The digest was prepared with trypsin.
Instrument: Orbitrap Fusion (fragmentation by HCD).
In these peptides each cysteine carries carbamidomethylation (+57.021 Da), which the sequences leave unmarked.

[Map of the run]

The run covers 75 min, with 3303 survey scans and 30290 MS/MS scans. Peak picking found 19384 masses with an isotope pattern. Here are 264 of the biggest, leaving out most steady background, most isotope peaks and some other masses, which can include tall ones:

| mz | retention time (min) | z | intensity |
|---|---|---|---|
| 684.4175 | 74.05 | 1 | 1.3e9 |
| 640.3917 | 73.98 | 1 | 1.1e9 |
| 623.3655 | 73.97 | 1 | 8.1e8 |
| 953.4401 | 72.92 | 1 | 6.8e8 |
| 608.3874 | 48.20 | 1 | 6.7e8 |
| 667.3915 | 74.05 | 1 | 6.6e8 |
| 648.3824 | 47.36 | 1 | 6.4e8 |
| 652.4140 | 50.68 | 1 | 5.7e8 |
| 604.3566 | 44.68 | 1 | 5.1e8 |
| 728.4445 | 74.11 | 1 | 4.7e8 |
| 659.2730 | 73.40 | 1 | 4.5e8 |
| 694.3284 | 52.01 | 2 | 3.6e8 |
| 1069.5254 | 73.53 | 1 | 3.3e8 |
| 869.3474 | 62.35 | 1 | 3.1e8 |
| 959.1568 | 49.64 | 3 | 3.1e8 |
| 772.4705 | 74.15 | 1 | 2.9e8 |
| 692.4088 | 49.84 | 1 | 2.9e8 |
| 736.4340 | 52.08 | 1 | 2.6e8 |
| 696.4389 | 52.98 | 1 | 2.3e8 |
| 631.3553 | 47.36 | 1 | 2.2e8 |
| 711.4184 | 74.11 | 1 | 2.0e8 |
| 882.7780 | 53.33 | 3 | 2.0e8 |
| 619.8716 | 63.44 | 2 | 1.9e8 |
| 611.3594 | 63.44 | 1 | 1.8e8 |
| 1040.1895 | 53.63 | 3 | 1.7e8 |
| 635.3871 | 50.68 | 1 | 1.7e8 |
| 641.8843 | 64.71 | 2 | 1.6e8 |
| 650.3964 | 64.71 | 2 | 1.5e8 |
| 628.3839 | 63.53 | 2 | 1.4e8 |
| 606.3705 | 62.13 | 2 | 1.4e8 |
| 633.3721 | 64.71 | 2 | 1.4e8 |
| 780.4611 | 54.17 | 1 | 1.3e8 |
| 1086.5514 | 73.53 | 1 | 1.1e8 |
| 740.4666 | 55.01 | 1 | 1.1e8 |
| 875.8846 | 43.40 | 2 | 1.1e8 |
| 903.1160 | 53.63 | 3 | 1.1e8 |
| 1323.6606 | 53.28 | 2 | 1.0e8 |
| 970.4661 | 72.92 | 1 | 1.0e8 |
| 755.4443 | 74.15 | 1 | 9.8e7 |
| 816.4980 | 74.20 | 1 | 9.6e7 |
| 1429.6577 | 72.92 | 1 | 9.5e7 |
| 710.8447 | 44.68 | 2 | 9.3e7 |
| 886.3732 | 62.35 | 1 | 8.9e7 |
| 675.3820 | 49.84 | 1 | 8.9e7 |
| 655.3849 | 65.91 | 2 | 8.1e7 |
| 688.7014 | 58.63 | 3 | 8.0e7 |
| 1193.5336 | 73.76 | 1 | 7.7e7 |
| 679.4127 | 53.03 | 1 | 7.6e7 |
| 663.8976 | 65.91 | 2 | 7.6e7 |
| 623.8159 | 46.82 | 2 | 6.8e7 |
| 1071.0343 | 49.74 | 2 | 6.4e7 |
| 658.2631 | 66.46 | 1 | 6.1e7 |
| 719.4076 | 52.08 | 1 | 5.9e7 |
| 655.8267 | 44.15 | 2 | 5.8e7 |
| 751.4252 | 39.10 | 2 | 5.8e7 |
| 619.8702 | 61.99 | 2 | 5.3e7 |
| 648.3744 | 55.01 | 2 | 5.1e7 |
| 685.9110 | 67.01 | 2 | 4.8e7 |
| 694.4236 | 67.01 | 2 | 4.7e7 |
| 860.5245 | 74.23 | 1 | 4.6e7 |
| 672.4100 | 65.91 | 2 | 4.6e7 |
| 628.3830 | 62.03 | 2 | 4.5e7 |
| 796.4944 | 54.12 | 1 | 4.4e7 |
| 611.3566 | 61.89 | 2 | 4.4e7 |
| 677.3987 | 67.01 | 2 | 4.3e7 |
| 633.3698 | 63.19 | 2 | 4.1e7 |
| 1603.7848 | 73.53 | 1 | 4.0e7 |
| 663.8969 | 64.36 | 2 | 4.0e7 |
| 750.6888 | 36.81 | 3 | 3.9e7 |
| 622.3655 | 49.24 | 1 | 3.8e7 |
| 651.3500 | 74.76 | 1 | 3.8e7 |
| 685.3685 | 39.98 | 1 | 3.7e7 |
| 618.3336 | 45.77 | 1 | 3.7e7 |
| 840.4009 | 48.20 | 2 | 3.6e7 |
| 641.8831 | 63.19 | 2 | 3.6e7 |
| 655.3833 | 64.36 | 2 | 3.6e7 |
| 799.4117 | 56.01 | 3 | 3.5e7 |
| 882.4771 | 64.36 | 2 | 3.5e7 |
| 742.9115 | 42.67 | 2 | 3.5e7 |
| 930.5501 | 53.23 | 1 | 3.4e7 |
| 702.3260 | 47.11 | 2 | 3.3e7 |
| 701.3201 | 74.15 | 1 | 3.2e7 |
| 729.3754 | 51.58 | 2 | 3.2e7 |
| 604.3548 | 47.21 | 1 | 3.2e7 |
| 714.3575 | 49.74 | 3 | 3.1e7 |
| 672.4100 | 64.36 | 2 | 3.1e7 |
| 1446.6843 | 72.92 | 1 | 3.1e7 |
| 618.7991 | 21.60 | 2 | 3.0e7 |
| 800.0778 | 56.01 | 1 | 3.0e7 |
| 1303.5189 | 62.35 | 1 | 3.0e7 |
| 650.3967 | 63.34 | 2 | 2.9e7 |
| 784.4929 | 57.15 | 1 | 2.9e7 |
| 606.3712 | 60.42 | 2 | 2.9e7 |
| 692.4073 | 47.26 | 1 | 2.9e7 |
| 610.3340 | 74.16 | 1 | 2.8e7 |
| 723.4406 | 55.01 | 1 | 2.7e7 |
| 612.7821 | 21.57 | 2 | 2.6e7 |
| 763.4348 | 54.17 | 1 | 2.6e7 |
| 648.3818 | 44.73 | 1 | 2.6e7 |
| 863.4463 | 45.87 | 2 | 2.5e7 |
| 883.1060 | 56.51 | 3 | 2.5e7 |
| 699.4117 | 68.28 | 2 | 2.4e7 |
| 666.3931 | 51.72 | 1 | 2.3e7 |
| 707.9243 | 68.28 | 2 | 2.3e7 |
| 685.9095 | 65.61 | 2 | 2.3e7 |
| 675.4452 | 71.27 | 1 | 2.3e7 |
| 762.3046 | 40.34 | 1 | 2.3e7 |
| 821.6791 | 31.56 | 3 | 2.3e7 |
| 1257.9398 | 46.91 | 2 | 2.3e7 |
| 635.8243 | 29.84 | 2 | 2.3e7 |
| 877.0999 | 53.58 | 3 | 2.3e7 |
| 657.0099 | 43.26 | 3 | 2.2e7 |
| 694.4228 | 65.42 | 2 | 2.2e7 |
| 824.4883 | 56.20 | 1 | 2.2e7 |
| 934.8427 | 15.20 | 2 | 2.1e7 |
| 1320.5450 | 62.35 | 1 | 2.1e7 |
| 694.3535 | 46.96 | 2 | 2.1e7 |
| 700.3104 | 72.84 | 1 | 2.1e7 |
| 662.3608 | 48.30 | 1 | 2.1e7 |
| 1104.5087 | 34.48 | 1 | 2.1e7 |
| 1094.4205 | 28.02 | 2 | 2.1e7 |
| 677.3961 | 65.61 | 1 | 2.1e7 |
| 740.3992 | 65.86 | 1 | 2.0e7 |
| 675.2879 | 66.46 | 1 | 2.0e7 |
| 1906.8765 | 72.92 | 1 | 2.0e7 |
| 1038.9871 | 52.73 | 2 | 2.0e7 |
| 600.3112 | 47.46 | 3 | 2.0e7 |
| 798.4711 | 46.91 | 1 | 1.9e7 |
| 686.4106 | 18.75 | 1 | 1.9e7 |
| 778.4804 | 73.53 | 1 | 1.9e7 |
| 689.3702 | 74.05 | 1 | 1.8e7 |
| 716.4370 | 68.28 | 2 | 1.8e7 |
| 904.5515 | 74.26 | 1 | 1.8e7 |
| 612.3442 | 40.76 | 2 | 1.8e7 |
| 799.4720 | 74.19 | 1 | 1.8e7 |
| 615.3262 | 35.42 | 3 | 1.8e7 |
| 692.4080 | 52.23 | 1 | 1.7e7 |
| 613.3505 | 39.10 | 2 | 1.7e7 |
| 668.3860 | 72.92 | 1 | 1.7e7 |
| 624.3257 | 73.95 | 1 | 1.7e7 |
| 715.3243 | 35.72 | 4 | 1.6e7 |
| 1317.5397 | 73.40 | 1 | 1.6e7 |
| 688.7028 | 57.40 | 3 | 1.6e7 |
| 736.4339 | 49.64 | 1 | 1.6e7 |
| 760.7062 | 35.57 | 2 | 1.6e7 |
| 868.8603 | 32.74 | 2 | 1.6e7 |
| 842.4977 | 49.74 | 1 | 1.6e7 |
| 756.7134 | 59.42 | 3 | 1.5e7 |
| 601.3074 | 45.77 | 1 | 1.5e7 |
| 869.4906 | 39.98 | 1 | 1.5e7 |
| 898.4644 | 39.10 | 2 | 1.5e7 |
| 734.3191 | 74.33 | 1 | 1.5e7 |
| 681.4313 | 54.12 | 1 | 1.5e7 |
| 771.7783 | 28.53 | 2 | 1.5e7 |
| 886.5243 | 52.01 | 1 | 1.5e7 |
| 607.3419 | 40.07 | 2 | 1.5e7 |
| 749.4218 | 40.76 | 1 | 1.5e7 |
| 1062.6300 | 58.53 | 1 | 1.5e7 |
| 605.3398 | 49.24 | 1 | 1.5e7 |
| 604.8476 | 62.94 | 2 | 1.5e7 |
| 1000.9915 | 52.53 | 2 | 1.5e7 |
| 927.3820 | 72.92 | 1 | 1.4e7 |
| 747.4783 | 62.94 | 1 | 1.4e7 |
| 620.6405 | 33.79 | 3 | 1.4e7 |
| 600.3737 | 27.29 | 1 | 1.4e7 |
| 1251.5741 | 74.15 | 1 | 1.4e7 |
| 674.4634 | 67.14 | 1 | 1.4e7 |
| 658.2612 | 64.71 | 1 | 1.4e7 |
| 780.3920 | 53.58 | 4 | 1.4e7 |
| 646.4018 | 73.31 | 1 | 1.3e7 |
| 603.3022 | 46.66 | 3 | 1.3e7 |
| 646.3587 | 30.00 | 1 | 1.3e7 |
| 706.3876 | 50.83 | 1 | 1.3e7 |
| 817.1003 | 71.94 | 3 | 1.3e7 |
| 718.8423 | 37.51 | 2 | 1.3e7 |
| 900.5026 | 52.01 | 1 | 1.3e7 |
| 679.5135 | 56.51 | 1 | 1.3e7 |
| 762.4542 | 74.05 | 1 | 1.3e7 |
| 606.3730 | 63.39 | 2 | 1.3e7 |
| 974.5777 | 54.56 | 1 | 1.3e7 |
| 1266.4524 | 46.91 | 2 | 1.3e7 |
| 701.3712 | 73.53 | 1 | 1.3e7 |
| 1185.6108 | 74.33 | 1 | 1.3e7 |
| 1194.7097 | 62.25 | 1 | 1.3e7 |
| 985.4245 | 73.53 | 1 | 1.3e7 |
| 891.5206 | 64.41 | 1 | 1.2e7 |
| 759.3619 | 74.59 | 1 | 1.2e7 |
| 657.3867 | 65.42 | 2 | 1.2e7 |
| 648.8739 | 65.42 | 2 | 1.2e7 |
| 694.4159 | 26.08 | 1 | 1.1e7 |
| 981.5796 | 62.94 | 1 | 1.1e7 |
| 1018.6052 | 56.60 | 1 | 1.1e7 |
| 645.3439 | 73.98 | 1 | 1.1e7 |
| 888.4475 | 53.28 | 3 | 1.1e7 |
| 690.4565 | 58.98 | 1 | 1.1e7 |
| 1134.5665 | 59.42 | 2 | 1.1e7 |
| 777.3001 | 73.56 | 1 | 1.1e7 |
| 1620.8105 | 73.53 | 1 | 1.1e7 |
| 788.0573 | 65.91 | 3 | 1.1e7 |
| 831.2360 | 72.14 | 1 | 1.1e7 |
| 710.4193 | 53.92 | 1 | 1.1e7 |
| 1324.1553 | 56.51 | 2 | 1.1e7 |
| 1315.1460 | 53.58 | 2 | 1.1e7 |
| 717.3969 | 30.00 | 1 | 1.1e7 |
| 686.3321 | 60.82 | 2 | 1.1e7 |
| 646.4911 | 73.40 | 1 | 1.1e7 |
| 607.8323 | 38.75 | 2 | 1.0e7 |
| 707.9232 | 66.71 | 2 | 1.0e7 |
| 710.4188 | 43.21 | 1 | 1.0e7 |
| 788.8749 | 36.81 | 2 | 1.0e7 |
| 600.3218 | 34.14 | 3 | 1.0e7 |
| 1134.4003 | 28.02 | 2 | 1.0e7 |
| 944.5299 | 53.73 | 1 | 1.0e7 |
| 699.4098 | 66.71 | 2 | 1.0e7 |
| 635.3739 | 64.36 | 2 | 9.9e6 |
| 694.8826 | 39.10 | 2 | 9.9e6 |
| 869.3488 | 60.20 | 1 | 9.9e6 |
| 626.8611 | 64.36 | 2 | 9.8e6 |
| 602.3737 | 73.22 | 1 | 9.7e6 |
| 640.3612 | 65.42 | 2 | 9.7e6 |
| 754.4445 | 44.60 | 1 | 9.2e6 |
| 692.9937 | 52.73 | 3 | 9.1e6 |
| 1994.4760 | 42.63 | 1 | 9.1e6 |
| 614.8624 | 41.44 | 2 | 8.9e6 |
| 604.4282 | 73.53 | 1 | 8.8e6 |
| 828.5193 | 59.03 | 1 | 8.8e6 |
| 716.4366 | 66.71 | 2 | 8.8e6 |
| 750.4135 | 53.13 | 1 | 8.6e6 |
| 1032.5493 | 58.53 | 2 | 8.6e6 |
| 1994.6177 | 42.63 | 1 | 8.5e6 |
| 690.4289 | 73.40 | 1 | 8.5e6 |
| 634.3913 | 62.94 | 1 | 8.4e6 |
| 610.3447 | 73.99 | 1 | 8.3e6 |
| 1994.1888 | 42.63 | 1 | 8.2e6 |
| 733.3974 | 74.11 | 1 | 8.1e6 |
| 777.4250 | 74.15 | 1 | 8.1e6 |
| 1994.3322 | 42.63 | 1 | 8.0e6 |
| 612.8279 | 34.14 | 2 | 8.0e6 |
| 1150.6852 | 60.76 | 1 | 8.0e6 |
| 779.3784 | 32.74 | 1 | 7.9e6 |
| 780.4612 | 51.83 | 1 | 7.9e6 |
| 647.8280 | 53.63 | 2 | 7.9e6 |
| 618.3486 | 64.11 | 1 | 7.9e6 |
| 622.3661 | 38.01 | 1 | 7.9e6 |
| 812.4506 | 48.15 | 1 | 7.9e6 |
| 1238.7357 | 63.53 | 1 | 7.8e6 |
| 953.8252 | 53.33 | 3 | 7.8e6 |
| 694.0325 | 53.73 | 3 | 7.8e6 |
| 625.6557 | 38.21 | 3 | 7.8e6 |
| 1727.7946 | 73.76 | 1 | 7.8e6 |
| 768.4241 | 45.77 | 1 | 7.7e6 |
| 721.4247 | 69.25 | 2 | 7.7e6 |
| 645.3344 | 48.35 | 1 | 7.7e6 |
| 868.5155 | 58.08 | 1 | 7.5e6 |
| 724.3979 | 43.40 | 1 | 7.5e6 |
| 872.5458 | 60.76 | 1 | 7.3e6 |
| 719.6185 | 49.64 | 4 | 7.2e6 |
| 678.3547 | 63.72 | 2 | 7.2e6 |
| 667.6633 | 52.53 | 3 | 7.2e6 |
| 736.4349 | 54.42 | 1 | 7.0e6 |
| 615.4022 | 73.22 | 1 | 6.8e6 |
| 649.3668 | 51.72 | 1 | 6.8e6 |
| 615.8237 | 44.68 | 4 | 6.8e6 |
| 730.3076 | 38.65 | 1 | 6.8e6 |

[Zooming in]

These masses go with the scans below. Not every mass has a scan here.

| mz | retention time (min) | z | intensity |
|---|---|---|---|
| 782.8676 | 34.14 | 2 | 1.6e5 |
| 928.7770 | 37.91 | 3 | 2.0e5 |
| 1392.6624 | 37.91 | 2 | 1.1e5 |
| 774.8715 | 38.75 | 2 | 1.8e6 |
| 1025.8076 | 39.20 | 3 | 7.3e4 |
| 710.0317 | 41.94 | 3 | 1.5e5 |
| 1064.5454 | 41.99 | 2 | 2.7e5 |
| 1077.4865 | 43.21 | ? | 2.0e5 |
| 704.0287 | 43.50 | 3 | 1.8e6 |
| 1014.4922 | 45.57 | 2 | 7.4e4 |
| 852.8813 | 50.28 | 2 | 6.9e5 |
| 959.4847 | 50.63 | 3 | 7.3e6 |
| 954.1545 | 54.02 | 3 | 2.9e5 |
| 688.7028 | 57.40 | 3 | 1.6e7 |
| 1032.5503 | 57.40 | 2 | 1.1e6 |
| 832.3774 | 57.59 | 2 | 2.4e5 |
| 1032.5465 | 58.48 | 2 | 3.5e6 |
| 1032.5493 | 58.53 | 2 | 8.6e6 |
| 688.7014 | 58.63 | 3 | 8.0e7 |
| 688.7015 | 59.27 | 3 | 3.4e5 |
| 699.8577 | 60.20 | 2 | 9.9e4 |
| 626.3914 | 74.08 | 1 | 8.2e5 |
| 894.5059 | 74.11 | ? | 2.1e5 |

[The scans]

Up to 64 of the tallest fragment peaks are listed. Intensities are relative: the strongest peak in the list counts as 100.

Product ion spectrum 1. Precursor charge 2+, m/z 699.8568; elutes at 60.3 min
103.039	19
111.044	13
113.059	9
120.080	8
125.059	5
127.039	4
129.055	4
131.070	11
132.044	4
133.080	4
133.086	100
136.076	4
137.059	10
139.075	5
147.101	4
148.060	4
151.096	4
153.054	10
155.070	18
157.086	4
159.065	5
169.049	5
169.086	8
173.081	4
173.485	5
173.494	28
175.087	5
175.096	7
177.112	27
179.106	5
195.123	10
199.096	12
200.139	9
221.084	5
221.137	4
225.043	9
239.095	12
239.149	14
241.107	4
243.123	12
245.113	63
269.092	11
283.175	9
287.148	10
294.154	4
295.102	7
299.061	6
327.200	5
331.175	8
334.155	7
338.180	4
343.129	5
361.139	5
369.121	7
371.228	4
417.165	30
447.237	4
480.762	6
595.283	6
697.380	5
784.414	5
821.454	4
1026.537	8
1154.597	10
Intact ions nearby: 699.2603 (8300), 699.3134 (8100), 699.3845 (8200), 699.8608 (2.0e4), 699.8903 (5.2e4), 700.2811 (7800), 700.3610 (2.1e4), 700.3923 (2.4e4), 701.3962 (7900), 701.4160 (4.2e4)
Explained peaks: y1 (148.060) | y2 (245.113) | b2 (334.155) | b3 (447.237) | b5 (697.380) | b6 (784.414) | b8 (1026.537) | b9 (1154.597) | Imm-F (120.080)
Assignment: FWLLHSIEQPE [very high]

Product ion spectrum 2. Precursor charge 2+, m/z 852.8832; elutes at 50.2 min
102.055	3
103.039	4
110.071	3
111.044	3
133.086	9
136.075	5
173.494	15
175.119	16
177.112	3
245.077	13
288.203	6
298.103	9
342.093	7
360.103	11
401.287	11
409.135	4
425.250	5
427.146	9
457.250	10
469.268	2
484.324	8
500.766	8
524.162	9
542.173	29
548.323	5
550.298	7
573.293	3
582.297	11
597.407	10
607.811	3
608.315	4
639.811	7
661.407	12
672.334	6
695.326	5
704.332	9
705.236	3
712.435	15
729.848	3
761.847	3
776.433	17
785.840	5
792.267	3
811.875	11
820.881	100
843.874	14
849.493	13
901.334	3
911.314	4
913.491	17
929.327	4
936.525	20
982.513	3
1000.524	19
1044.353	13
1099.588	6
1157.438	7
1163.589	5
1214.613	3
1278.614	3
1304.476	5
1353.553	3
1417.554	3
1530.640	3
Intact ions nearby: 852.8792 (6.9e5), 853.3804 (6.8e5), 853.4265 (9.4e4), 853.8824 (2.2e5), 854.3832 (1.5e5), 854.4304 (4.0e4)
Explained peaks: y1 (175.119) | y2 (288.203) | y3 (401.287) | y4 (548.323) | y5 (661.407) | y6 (776.433) | y7 (913.491) | y7++ (457.250) | y8 (1000.524) | y8++ (500.766) | y9 (1163.589) | y9++ (582.297) | y10 (1278.614) | y10++ (639.811) | y11++ (704.332) | y12++ (761.847) | b3 (298.103) | b4 (427.146) | b5 (542.173) | b6 (705.236) | b7 (792.267) | b8 (929.327) | b9 (1044.353) | b10 (1157.438) | b11 (1304.476) | b12 (1417.554) | b13 (1530.640) | y4-CH4SO (484.324) | y5-CH4SO (597.407) | y6-CH4SO (712.435) | y7-CH4SO (849.493) | y7-CH4SO++ (425.250) | y8-CH4SO (936.525) | y8-H2O (982.513) | y9-CH4SO (1099.588) | y9-CH4SO++ (550.298) | y9-H2O++ (573.293) | y10-CH4SO (1214.613) | y10-CH4SO++ (607.811) | y11-CH4SO++ (672.334) | y11-H2O++ (695.326) | y12-CH4SO++ (729.848) | b4-H2O (409.135) | b5-H2O (524.162) | b8-H2O (911.314) | b12-CH4SO (1353.553) | a8 (901.334) | precursor-CH4SO++ (820.881) | precursor-H2O++ (843.874) | internal-DE (245.077) | internal-DED-H2O (342.093) | internal-DED (360.103) | Imm-E (102.055) | Imm-H (110.071) | Imm-Y (136.075) | y10-CH4SO++ M+1 (608.315)
Assignment: (-17.03)-QADEDYSHDLM(+15.99)LLR [very high]

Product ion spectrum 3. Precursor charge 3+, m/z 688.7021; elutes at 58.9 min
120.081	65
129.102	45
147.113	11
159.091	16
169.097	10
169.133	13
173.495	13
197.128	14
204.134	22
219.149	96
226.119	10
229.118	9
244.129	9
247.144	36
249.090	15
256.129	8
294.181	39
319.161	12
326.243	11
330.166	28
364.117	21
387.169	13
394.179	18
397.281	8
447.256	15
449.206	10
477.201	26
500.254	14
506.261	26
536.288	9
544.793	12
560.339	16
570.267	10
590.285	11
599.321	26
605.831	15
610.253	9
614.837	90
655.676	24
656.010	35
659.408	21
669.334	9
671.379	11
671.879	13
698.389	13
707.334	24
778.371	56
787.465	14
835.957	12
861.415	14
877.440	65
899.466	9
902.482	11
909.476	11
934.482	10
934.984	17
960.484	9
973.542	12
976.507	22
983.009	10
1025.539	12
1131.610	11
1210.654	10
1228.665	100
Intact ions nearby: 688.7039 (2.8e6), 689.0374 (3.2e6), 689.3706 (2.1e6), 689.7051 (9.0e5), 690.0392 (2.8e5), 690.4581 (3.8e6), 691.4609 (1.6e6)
Explained peaks: no assignments
Assignment: not identified

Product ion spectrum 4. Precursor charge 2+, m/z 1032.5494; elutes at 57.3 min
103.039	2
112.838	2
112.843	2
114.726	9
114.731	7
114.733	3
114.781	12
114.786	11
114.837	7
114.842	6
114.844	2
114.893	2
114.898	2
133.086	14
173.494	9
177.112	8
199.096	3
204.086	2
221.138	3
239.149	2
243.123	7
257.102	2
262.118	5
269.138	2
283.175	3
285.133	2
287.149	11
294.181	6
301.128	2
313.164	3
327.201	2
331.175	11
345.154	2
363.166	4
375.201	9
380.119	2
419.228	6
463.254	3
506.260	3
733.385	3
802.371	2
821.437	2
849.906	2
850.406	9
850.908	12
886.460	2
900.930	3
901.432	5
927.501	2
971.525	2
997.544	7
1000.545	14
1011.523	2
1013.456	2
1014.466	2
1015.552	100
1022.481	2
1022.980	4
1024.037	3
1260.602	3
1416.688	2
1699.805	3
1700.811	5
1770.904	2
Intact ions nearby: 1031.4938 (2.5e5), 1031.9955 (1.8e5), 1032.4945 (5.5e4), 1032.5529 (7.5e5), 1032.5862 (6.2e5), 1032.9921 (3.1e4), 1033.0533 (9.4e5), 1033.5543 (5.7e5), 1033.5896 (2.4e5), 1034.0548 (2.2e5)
Explained peaks: y2 (294.181) | y4 (506.260) | y13++ (733.385) | b17 (1770.904) | precursor-CH4SO++ (1000.545) | precursor-NH3++ (1024.037)
Assignment: VPAAM(+15.99)IVFDKVVASNPDFK [low]

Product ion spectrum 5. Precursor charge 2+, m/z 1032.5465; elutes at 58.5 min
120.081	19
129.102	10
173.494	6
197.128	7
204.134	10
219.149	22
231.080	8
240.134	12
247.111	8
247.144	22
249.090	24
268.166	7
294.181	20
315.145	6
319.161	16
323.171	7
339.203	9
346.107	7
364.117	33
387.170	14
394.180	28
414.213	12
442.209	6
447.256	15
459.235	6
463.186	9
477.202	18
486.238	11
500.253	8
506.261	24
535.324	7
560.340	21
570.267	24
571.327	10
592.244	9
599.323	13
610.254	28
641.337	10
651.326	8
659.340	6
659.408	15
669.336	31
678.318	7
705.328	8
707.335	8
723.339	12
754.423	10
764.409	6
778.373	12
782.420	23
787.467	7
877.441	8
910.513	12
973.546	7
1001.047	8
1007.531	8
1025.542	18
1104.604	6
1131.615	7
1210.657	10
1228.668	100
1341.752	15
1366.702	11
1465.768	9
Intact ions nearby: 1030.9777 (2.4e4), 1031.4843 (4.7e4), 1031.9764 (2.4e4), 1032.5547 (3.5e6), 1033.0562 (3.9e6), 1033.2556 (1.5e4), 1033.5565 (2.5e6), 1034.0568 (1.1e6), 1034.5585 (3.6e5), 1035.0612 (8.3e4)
Explained peaks: no assignments
Assignment: none found

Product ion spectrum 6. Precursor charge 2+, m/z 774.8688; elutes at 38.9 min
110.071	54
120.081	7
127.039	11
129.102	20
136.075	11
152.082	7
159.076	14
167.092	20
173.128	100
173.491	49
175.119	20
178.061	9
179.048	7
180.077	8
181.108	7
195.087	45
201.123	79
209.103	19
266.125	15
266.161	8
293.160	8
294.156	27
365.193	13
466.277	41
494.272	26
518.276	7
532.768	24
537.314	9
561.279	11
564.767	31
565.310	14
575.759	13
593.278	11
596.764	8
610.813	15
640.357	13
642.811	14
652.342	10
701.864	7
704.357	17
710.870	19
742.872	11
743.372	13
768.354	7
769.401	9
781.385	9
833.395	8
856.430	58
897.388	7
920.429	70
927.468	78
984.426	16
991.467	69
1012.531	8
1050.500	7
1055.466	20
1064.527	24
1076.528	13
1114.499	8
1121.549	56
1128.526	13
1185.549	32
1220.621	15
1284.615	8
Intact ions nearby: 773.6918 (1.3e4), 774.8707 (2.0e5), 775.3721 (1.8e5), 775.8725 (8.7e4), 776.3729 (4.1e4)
Explained peaks: y1 (175.119) | y5 (768.354) | y6 (897.388) | y7 (984.426) | y8 (1055.466) | y9++ (596.764) | b2 (201.123) | b5 (494.272) | b6 (565.310) | b7 (652.342) | b8 (781.385) | b10 (1114.499) | y4-CH4SO (518.276) | y5-CH4SO (704.357) | y6-CH4SO (833.395) | y7-CH4SO (920.429) | y8-CH4SO (991.467) | y9-CH4SO (1128.526) | y9-CH4SO++ (564.767) | y10-CH4SO (1185.549) | y11-CH4SO (1284.615) | b10-CH4SO (1050.500) | a2 (173.128) | a5 (466.277) | a6 (537.314) | precursor-CH4SO++ (742.872) | internal-GHA (266.125) | internal-VGH (294.156) | internal-VGHA (365.193) | Imm-H (110.071) | precursor-CH4SO++ M+1 (743.372)
Assignment: SIVGHASEWM(+15.99)IM(+15.99)R [very high]

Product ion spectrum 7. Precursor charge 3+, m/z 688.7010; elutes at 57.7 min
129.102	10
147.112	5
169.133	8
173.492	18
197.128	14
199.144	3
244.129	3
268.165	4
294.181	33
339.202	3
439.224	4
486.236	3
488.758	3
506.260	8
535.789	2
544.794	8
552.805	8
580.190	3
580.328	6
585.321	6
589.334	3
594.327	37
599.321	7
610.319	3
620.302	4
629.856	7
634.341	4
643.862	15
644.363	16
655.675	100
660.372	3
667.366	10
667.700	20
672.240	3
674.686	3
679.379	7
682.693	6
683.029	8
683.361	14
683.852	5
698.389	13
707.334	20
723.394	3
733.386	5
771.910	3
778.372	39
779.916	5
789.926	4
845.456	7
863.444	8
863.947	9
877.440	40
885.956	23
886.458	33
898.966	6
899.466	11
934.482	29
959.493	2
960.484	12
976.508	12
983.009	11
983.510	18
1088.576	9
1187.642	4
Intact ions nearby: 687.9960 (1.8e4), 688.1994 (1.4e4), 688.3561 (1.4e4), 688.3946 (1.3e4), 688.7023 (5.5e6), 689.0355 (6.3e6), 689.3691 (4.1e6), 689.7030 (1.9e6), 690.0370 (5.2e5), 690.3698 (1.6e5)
Explained peaks: y1 (147.112) | y2 (294.181) | y4 (506.260) | y5 (620.302) | y6 (707.334) | y7 (778.372) | y8 (877.440) | y8++ (439.224) | y9 (976.508) | y9++ (488.758) | y10++ (552.805) | y11++ (610.319) | y12++ (683.852) | y13++ (733.386) | y14++ (789.926) | y15++ (863.444) | y16++ (898.966) | y17++ (934.482) | y18++ (983.009) | y18+++ (655.675) | b2 (197.128) | b3 (268.165) | b4 (339.202) | b5 (486.236) | b6 (599.321) | b7 (698.389) | b8 (845.456) | b9 (960.484) | b10 (1088.576) | b10++ (544.794) | b11 (1187.642) | b11++ (594.327) | b12++ (643.862) | b13++ (679.379) | b15++ (779.916) | b17++ (885.956) | b18++ (959.493) | y1-H2O (129.102) | b10-H2O++ (535.789) | b11-H2O++ (585.321) | a2 (169.133) | precursor-CH4SO+++ (667.366) | precursor-H2O+++ (682.693) | internal-VV (199.144) | internal-DK (244.129) | b12++ M+1 (644.363) | precursor-CH4SO+++ M+1 (667.700) | precursor-H2O+++ M+1 (683.029) | precursor-H2O+++ M+2 (683.361) | y15++ M+1 (863.947) | b17++ M+1 (886.458) | y16++ M+1 (899.466) | y18++ M+1 (983.510)
Assignment: VPAAM(+15.99)IVFDKVVASNPDFK [very high]

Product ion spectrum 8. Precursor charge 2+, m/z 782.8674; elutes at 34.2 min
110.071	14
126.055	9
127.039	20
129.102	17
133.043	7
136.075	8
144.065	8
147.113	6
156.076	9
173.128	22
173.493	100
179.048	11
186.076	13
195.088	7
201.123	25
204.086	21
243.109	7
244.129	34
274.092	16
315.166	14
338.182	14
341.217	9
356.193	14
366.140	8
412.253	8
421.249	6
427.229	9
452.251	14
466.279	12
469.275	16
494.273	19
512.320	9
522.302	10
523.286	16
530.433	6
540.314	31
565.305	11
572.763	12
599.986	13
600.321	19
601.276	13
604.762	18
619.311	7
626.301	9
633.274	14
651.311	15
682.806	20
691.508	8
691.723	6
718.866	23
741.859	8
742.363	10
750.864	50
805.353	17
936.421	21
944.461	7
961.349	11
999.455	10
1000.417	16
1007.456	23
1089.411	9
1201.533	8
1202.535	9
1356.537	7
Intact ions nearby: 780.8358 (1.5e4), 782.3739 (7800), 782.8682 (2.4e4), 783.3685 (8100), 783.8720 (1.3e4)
Explained peaks: y7 (1000.417) | y9++ (604.762) | y10++ (633.274) | y11++ (682.806) | b2 (201.123) | b5 (494.273) | b6 (565.305) | b9 (999.455) | y7-CH4SO (936.421) | y8-CH4SO (1007.456) | y9-CH4SO++ (572.763) | y10-CH4SO (1201.533) | y10-CH4SO++ (601.276) | a2 (173.128) | a5 (466.279) | precursor-CH4SO++ (750.864) | Imm-H (110.071) | y10-CH4SO M+1 (1202.535)
Assignment: SIVGHASEW(+31.99)MIM(+15.99)R [low] or SIVGHASEW(+31.99)M(+15.99)IMR [low] or SIVGHASEWM(+15.99)IM(+31.99)R [very low]

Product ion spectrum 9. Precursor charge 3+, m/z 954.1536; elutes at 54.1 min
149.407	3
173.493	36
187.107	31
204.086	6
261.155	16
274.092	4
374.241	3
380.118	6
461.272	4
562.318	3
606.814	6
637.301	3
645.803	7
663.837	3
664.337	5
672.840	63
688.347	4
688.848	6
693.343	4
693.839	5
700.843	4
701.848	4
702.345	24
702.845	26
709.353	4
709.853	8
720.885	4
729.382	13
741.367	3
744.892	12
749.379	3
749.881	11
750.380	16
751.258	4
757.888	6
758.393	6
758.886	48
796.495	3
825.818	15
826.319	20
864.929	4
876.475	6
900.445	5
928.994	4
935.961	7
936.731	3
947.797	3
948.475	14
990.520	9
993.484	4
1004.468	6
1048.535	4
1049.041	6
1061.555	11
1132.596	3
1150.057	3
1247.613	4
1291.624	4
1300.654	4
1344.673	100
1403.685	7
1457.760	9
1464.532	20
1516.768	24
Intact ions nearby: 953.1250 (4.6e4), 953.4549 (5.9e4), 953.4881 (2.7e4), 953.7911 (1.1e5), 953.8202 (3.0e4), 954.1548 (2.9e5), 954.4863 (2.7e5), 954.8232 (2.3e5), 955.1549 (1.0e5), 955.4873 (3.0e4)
Explained peaks: y3 (261.155) | y4 (374.241) | y5 (461.272) | y6 (562.318) | y9 (876.475) | y10 (990.520) | y11 (1061.555) | y12 (1132.596) | y13 (1247.613) | y14 (1344.673) | y14++ (672.840) | y15 (1457.760) | y15++ (729.382) | y19++ (928.994) | b14++ (701.848) | b15++ (758.393) | y2-NH3 (187.107) | y14-H2O++ (663.837) | b14-NH3++ (693.343) | b15-NH3++ (749.881) | y14-H2O++ M+1 (664.337) | b14-NH3++ M+1 (693.839) | b14++ M+1 (702.345) | b14++ M+2 (702.845) | b15-NH3++ M+1 (750.380)
Assignment: TKNGDSGMLVNTALLPDAANSNITSIGGK as its M+1 isotope [high]

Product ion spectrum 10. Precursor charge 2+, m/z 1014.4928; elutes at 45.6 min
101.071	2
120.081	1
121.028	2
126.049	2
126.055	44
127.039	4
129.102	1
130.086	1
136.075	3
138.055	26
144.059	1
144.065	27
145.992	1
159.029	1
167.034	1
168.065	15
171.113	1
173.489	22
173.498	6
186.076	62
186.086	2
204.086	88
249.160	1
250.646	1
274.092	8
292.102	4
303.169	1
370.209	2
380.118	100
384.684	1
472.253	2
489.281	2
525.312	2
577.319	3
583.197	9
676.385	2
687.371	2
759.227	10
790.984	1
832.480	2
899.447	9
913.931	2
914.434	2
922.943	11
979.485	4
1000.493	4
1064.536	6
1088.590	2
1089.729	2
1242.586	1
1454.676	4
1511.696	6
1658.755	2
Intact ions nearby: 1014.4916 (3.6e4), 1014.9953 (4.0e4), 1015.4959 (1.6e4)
Explained peaks: y5 (687.371) | y7 (899.447) | y8 (1000.493) | y10 (1242.586) | y12 (1454.676) | y13 (1511.696) | y14 (1658.755) | b4 (370.209) | y1-H2O (129.102) | y1-NH3 (130.086) | Imm-Q (101.071) | Imm-F (120.081) | Imm-Y (136.075)
Assignment: LAQGFGPDNQTPDYTYLK [high]

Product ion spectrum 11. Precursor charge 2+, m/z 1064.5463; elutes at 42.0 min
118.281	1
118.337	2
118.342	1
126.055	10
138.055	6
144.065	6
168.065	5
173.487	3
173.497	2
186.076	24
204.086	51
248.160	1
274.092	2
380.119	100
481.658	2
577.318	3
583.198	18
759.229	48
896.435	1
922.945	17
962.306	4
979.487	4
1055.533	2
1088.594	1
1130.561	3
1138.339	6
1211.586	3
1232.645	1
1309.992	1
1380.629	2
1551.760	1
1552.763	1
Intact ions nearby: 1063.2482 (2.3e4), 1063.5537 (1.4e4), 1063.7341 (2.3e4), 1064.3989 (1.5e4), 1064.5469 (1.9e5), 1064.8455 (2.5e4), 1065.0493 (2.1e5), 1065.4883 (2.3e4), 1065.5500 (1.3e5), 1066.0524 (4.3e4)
Explained peaks: y2 (248.160) | y5 (577.318) | y11 (1088.594) | y13 (1232.645) | y18++ (922.945) | y19++ (979.487) | b8 (896.435) | b16 (1551.760) | precursor-H2O++ (1055.533) | b16 M+1 (1552.763)
Assignment: AVLPQEEEGSGGGQLVTEVTK [high]

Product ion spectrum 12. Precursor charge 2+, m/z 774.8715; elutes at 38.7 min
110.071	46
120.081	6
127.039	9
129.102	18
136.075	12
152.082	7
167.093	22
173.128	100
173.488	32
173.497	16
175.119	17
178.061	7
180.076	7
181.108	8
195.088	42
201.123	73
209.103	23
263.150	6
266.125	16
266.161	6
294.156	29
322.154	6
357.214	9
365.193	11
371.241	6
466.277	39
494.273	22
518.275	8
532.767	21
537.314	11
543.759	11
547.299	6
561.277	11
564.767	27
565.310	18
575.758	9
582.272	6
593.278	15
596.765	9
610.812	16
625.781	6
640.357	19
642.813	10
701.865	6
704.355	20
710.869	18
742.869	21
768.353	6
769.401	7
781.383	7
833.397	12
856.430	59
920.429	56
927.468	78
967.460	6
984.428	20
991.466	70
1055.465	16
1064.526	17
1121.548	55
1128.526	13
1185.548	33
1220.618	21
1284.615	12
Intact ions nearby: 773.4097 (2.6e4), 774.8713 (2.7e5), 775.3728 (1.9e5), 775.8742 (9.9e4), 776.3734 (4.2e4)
Same precursor as scan 6 and at about the same time. Shared peaks include scan 6's b5, b6, b8, y1, y5, y7, y8 and y9++.
Explained peaks: y1 (175.119) | y2 (322.154) | y4 (582.272) | y5 (768.353) | y7 (984.428) | y8 (1055.465) | y9++ (596.765) | b2 (201.123) | b4 (357.214) | b5 (494.273) | b6 (565.310) | b8 (781.383) | b9 (967.460) | y3-CH4SO (371.241) | y4-CH4SO (518.275) | y5-CH4SO (704.355) | y6-CH4SO (833.397) | y7-CH4SO (920.429) | y8-CH4SO (991.466) | y9-CH4SO (1128.526) | y9-CH4SO++ (564.767) | y10-CH4SO (1185.548) | y11-CH4SO (1284.615) | b6-H2O (547.299) | a2 (173.128) | a5 (466.277) | a6 (537.314) | precursor-CH4SO++ (742.869) | internal-GHA (266.125) | internal-VGH (294.156) | internal-VGHA (365.193) | Imm-H (110.071)
Assignment: SIVGHASEWM(+15.99)IM(+15.99)R [very high]

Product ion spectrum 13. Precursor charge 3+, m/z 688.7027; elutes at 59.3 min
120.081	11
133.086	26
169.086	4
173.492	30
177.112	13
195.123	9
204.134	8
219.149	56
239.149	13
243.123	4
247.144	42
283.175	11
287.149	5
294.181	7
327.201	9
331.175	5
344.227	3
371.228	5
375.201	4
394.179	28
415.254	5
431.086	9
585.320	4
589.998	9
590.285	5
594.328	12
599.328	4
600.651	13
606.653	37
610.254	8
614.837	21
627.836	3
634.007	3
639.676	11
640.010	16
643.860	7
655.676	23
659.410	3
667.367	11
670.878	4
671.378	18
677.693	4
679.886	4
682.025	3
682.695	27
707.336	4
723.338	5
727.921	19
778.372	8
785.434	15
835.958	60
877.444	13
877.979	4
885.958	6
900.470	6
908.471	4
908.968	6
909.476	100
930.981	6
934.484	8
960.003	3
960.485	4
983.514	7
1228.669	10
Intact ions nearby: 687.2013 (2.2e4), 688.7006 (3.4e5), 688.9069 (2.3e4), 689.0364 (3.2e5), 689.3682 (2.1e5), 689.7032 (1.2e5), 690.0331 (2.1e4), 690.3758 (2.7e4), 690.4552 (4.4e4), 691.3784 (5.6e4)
Explained peaks: y2 (204.134) | y6 (659.410) | y11 (1228.669) | y11++ (614.837) | y12++ (671.378) | y13++ (727.921) | y14++ (785.434) | y15++ (835.958) | y16++ (909.476) | y16+++ (606.653) | y17+++ (639.676) | b2 (247.144) | b3 (394.179) | b5 (610.254) | b6 (723.338) | b16++ (930.981) | y16-H2O++ (900.470) | a2 (219.149) | precursor-CH4SO+++ (667.367) | precursor-H2O+++ (682.695) | Imm-F (120.081) | y17+++ M+1 (640.010)
Assignment: FVM(+15.99)TDLLPGTWQVLKDGK [high]

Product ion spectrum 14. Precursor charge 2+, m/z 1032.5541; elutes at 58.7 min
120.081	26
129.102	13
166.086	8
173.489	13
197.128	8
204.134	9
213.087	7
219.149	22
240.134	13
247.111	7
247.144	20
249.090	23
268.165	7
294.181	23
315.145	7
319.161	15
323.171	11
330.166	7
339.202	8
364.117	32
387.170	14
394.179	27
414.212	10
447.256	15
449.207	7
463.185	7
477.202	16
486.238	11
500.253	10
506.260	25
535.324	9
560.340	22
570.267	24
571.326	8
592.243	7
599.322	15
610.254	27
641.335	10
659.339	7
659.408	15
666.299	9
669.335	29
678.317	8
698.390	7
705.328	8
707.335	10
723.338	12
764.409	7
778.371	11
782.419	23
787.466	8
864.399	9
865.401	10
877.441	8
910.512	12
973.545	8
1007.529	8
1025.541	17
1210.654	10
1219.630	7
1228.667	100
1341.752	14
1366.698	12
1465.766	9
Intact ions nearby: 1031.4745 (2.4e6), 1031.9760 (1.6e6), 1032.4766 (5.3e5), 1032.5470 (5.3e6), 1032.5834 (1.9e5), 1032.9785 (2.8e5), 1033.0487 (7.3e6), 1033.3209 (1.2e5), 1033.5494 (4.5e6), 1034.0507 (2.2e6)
Explained peaks: no assignments
Assignment: unknown

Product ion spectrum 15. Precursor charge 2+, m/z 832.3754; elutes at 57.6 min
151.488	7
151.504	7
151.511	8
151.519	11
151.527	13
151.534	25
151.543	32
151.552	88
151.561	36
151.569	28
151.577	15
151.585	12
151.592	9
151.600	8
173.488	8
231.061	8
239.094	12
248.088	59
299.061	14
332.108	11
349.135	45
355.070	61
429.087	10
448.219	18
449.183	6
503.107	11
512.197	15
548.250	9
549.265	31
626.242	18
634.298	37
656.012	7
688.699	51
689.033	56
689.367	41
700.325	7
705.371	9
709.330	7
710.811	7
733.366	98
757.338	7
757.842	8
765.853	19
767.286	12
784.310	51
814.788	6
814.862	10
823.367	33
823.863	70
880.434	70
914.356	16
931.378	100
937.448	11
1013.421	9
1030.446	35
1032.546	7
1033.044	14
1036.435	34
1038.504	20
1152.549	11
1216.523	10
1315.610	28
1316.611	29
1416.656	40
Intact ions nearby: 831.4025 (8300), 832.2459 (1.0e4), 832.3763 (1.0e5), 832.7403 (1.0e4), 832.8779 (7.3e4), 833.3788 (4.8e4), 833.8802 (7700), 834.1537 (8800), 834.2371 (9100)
Explained peaks: y2 (248.088) | y3 (349.135) | y4 (512.197) | y5 (626.242) | y7 (784.310) | y8 (931.378) | y9 (1030.446) | y10 (1216.523) | b4 (448.219) | b5 (634.298) | b6 (733.366) | b7 (880.434) | b8 (937.448) | b9 (1038.504) | b10 (1152.549) | b11 (1315.610) | b12 (1416.656) | b13++ (765.853) | y2-NH3 (231.061) | y3-NH3 (332.108) | y7-NH3 (767.286) | y8-NH3 (914.356) | y9-NH3 (1013.421) | b12-NH3++ (700.325) | b13-NH3++ (757.338) | a6 (705.371) | precursor-H2O++ (823.367) | precursor-NH3++ (823.863) | internal-DFW (449.183) | internal-DFWV (548.250) | b13-NH3++ M+1 (757.842) | b11 M+1 (1316.611)
Assignment: GKDFWVFGTNYTND [very high]

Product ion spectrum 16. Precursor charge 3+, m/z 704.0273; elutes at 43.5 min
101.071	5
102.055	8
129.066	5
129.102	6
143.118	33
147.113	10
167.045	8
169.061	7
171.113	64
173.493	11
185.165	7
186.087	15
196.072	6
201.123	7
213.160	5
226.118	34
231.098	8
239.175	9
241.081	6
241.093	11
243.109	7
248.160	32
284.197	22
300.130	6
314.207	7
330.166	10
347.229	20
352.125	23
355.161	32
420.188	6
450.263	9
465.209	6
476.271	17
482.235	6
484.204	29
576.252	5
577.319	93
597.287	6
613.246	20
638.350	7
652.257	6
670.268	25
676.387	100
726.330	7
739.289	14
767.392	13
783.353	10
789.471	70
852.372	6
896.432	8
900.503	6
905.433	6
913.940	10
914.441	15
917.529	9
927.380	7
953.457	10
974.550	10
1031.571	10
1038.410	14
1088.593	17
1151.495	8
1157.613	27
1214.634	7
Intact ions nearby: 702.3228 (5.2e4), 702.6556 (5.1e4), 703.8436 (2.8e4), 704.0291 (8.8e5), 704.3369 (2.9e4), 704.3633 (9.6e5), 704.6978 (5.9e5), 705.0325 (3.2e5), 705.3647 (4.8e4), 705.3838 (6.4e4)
Compared with scan 11, this peptide measures about 18.02 Da lighter. Shared peaks include scan 11's b8, y2, y5 and y11. Shifted by that mass, divided by the ion's charge: that scan's y13 to 1214.634, y18++ to 913.940.
Explained peaks: y1 (147.113) | y2 (248.160) | y3 (347.229) | y4 (476.271) | y5 (577.319) | y6 (676.387) | y7 (789.471) | y8 (917.529) | y9 (974.550) | y10 (1031.571) | y11 (1088.593) | y12 (1157.613) | y13 (1214.634) | y18++ (913.940) | b2 (171.113) | b3 (284.197) | b6 (638.350) | b7 (767.392) | b8 (896.432) | b9 (953.457) | y1-H2O (129.102) | y8-NH3 (900.503) | y8-H2O++ (450.263) | y18-NH3++ (905.433) | a2 (143.118) | internal-VL-CO (185.165) | internal-GQ (186.087) | internal-VT (201.123) | internal-VL (213.160) | internal-PQ (226.118) | internal-TE (231.098) | internal-GS(-18.01)GG (241.093) | internal-GGQ (243.109) | internal-GGGQ (300.130) | internal-LVT (314.207) | internal-VTE (330.166) | internal-PQE (355.161) | internal-PQEE (484.204) | internal-PQEEE (613.246) | internal-PQEEEG (670.268) | Imm-Q (101.071) | Imm-E (102.055) | y18++ M+1 (914.441)
Assignment: AVLPQEEEGS(-18.01)GGGQLVTEVTK [high]

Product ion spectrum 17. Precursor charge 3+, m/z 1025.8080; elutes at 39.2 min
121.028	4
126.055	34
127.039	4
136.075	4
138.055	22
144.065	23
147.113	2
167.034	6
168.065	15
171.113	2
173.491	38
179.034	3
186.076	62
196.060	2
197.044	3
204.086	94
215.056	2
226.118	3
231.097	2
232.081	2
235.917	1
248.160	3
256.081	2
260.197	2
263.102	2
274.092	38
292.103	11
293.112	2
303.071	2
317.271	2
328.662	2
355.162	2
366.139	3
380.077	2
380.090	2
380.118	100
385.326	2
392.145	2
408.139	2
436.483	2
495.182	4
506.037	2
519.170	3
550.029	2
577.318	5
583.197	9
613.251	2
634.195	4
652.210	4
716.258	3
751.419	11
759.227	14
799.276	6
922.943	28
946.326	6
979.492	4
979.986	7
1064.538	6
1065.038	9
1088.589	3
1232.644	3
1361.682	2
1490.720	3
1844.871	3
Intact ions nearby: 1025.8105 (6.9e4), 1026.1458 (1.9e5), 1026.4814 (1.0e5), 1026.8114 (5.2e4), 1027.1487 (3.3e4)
Explained peaks: y1 (147.113) | y2 (248.160) | y5 (577.318) | y11 (1088.589) | y13 (1232.644) | y14 (1361.682) | y15 (1490.720) | y18 (1844.871) | y18++ (922.943) | y19++ (979.492) | b2 (171.113) | HexNAc fragment oxonium (138.055) | HexNAc fragment oxonium (144.065) | HexNAc-2H2O oxonium (168.065) | HexNAc-H2O oxonium (186.076) | HexNAc oxonium (204.086) | NeuAc-H2O oxonium (274.092) | NeuAc oxonium (292.103) | HexHexNAc oxonium (366.139) | Y0++ (1064.538) | internal-PQ (226.118) | internal-TE (231.097) | internal-PQE (355.162) | y19++ M+1 (979.986) | Y0++ M+1 (1065.038)
Assignment: AVLPQEEEGSGGGQLVTEVTK and O-linked sugar of composition HexNAc1Hex1NeuAc2 (+947.323 Da), position not fixed by the fragments [high]

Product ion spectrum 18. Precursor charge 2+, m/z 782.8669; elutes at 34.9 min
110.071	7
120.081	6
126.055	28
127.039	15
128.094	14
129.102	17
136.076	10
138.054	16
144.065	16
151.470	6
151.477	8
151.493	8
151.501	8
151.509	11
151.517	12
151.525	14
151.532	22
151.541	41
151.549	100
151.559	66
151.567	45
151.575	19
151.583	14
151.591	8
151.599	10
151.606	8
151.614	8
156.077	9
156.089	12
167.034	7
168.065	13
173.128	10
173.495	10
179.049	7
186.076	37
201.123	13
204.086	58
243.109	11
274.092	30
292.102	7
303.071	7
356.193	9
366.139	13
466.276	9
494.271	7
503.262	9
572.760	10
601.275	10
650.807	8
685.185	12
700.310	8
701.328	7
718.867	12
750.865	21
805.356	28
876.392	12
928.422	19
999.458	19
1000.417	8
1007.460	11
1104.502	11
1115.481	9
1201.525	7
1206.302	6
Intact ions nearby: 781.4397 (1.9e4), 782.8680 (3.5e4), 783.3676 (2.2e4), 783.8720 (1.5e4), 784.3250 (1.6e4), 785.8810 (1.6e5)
Explained peaks: no assignments
Assignment: no confident match

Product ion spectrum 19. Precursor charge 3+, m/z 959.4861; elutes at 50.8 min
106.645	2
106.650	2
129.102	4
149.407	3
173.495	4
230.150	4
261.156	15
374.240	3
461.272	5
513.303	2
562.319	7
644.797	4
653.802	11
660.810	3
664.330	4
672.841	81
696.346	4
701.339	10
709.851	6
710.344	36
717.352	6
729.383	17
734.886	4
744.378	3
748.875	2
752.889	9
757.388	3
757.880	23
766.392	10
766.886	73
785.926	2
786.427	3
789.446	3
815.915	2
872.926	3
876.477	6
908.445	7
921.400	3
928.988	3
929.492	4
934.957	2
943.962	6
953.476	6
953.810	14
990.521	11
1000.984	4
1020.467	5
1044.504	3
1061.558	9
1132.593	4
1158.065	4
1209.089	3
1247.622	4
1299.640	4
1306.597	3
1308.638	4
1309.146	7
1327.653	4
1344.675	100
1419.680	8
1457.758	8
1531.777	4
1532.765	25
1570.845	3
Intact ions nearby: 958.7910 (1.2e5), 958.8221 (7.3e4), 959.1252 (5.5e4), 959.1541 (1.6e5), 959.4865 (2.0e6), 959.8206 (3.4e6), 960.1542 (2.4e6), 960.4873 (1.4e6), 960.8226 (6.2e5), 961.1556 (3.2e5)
Explained peaks: y3 (261.156) | y4 (374.240) | y5 (461.272) | y6 (562.319) | y8 (789.446) | y9 (876.477) | y10 (990.521) | y11 (1061.558) | y12 (1132.593) | y13 (1247.622) | y14 (1344.675) | y14++ (672.841) | y15 (1457.758) | y15++ (729.383) | y16 (1570.845) | y16++ (785.926) | y19++ (928.988) | b2 (230.150) | b14++ (709.851) | b15 (1531.777) | b15++ (766.392) | y1-H2O (129.102) | y14-NH3 (1327.653) | y14-NH3++ (664.330) | b13-NH3++ (644.797) | b14-NH3++ (701.339) | b15-H2O++ (757.388) | b15-NH3++ (757.880) | b19-NH3++ (934.957) | b26-NH3++ (1299.640) | precursor-NH3+++ (953.476) | y16++ M+1 (786.427) | y19++ M+1 (929.492) | precursor-NH3+++ M+1 (953.810)
Assignment: TKNGDSGM(+15.99)LVNTALLPDAANSNITSIGGK as its M+1 isotope [high]

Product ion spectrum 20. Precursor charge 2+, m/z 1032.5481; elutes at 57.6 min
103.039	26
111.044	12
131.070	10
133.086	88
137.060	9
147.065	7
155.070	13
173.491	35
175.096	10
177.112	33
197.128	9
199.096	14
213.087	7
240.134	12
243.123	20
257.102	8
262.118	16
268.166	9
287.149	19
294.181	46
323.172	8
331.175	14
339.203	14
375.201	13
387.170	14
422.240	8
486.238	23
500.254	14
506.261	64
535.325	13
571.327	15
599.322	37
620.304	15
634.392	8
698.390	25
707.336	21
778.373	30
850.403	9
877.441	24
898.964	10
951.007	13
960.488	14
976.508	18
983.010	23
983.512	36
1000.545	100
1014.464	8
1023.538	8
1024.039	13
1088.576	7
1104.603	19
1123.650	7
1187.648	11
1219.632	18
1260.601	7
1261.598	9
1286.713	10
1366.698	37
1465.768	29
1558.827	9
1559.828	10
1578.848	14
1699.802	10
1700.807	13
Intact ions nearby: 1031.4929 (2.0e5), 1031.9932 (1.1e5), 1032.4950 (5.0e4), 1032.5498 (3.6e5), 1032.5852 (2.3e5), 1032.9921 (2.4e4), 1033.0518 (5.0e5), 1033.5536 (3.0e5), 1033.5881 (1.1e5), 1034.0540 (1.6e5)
Same neutral mass as scan 7, in a different charge state and at about the same time. Recurring here: that scan's y4, y5, y6, y7, y8, y9, y16++ and y18++.
Explained peaks: y2 (294.181) | y4 (506.261) | y5 (620.304) | y6 (707.336) | y7 (778.373) | y8 (877.441) | y9 (976.508) | y10 (1104.603) | y11 (1219.632) | y12 (1366.698) | y13 (1465.768) | y14 (1578.848) | y16++ (898.964) | y18++ (983.010) | b2 (197.128) | b3 (268.166) | b4 (339.203) | b5 (486.238) | b6 (599.322) | b7 (698.390) | b9 (960.488) | b10 (1088.576) | b11 (1187.648) | b12 (1286.713) | b15 (1558.827) | y18-CH4SO++ (951.007) | b5-CH4SO (422.240) | b6-CH4SO (535.325) | b7-CH4SO (634.392) | b11-CH4SO (1123.650) | a6 (571.327) | precursor-CH4SO++ (1000.545) | precursor-H2O++ (1023.538) | precursor-NH3++ (1024.039) | internal-PD (213.087) | internal-PAA (240.134) | internal-PAAM(+15.99) (387.170) | internal-PAAM(+15.99)I (500.254) | y18++ M+1 (983.512) | b15 M+1 (1559.828)
Assignment: VPAAM(+15.99)IVFDKVVASNPDFK [very high]

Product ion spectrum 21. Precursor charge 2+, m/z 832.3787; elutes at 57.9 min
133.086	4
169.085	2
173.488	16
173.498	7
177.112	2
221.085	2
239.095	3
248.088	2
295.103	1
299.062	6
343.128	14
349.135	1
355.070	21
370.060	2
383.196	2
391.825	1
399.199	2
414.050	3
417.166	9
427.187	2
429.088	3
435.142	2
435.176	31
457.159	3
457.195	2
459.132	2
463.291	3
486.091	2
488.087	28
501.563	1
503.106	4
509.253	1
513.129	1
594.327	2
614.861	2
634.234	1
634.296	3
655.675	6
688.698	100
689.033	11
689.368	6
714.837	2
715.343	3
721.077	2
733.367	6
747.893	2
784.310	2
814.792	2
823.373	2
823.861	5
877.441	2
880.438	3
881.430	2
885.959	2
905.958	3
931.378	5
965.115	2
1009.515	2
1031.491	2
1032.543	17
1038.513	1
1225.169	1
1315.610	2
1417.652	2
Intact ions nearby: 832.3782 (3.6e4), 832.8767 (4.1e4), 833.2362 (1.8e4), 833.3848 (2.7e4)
The same precursor as scan 15 and at about the same time. The peaks in common include that scan's b6, b7, b9, b11, y2, y3, y7 and y8.
Explained peaks: y2 (248.088) | y3 (349.135) | y7 (784.310) | y8 (931.378) | b5 (634.296) | b6 (733.367) | b7 (880.438) | b9 (1038.513) | b11 (1315.610) | precursor-H2O++ (823.373) | precursor-NH3++ (823.861)
Assignment: GKDFWVFGTNYTND [high]

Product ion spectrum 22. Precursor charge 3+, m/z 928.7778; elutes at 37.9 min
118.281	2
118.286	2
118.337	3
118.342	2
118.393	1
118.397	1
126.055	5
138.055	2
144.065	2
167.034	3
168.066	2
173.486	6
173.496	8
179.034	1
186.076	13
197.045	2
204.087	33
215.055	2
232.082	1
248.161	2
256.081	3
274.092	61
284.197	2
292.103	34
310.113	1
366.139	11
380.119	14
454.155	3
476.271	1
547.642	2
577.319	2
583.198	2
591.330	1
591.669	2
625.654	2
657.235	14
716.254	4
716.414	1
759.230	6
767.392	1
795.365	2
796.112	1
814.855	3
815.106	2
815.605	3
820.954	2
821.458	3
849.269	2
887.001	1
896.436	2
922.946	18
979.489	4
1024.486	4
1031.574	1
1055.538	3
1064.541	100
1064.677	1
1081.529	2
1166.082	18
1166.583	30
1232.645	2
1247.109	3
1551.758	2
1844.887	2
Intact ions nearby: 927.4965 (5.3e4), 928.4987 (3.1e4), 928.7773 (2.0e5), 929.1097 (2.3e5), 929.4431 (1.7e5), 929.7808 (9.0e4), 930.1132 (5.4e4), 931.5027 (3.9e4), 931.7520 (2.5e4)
Explained peaks: y2 (248.161) | y4 (476.271) | y5 (577.319) | y10 (1031.574) | y13 (1232.645) | y18 (1844.887) | y18++ (922.946) | y19++ (979.489) | b3 (284.197) | b7 (767.392) | b8 (896.436) | b16 (1551.758) | HexNAc fragment oxonium (138.055) | HexNAc fragment oxonium (144.065) | HexNAc-2H2O oxonium (168.066) | HexNAc-H2O oxonium (186.076) | HexNAc oxonium (204.087) | NeuAc-H2O oxonium (274.092) | NeuAc oxonium (292.103) | HexHexNAc oxonium (366.139) | HexHexNAcNeuAc oxonium (657.235) | Y0++ (1064.541) | Y1++ (1166.082) | Y1++ M+1 (1166.583)
Assignment: AVLPQEEEGSGGGQLVTEVTK + O-linked sugar of composition HexNAc1Hex1NeuAc1 (+656.228 Da) (site open) [high]

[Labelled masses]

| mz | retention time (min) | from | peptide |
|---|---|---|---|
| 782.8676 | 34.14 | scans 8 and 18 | SIVGHASEW(+31.99)MIM(+15.99)R (site uncertain) |
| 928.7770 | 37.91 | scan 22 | AVLPQEEEGSGGGQLVTEVTK plus O-linked sugar of composition HexNAc1Hex1NeuAc1 (+656.228 Da), site not determined |
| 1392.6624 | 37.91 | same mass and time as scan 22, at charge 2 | AVLPQEEEGSGGGQLVTEVTK with O-linked sugar of composition HexNAc1Hex1NeuAc1 (+656.228 Da) (unlocalised) |
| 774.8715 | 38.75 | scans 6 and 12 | SIVGHASEWM(+15.99)IM(+15.99)R |
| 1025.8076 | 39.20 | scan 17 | AVLPQEEEGSGGGQLVTEVTK + O-linked sugar of composition HexNAc1Hex1NeuAc2 (+947.323 Da) (site open) |
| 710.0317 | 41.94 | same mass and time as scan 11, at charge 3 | AVLPQEEEGSGGGQLVTEVTK |
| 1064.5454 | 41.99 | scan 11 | AVLPQEEEGSGGGQLVTEVTK |
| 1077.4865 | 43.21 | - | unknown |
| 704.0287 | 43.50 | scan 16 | AVLPQEEEGS(-18.01)GGGQLVTEVTK |
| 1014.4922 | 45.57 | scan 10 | LAQGFGPDNQTPDYTYLK |
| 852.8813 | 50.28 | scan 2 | (-17.03)-QADEDYSHDLM(+15.99)LLR |
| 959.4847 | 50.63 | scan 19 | TKNGDSGM(+15.99)LVNTALLPDAANSNITSIGGK as its M+1 isotope |
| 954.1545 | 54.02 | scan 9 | TKNGDSGMLVNTALLPDAANSNITSIGGK as its M+1 isotope |
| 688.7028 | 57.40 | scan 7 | VPAAM(+15.99)IVFDKVVASNPDFK |
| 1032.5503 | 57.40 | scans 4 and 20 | VPAAM(+15.99)IVFDKVVASNPDFK |
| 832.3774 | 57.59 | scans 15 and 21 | GKDFWVFGTNYTND |
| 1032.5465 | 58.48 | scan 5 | unknown |
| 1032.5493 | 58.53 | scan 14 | unknown |
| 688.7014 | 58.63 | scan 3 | unknown |
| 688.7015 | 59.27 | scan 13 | FVM(+15.99)TDLLPGTWQVLKDGK |
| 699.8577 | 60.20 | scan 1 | FWLLHSIEQPE |
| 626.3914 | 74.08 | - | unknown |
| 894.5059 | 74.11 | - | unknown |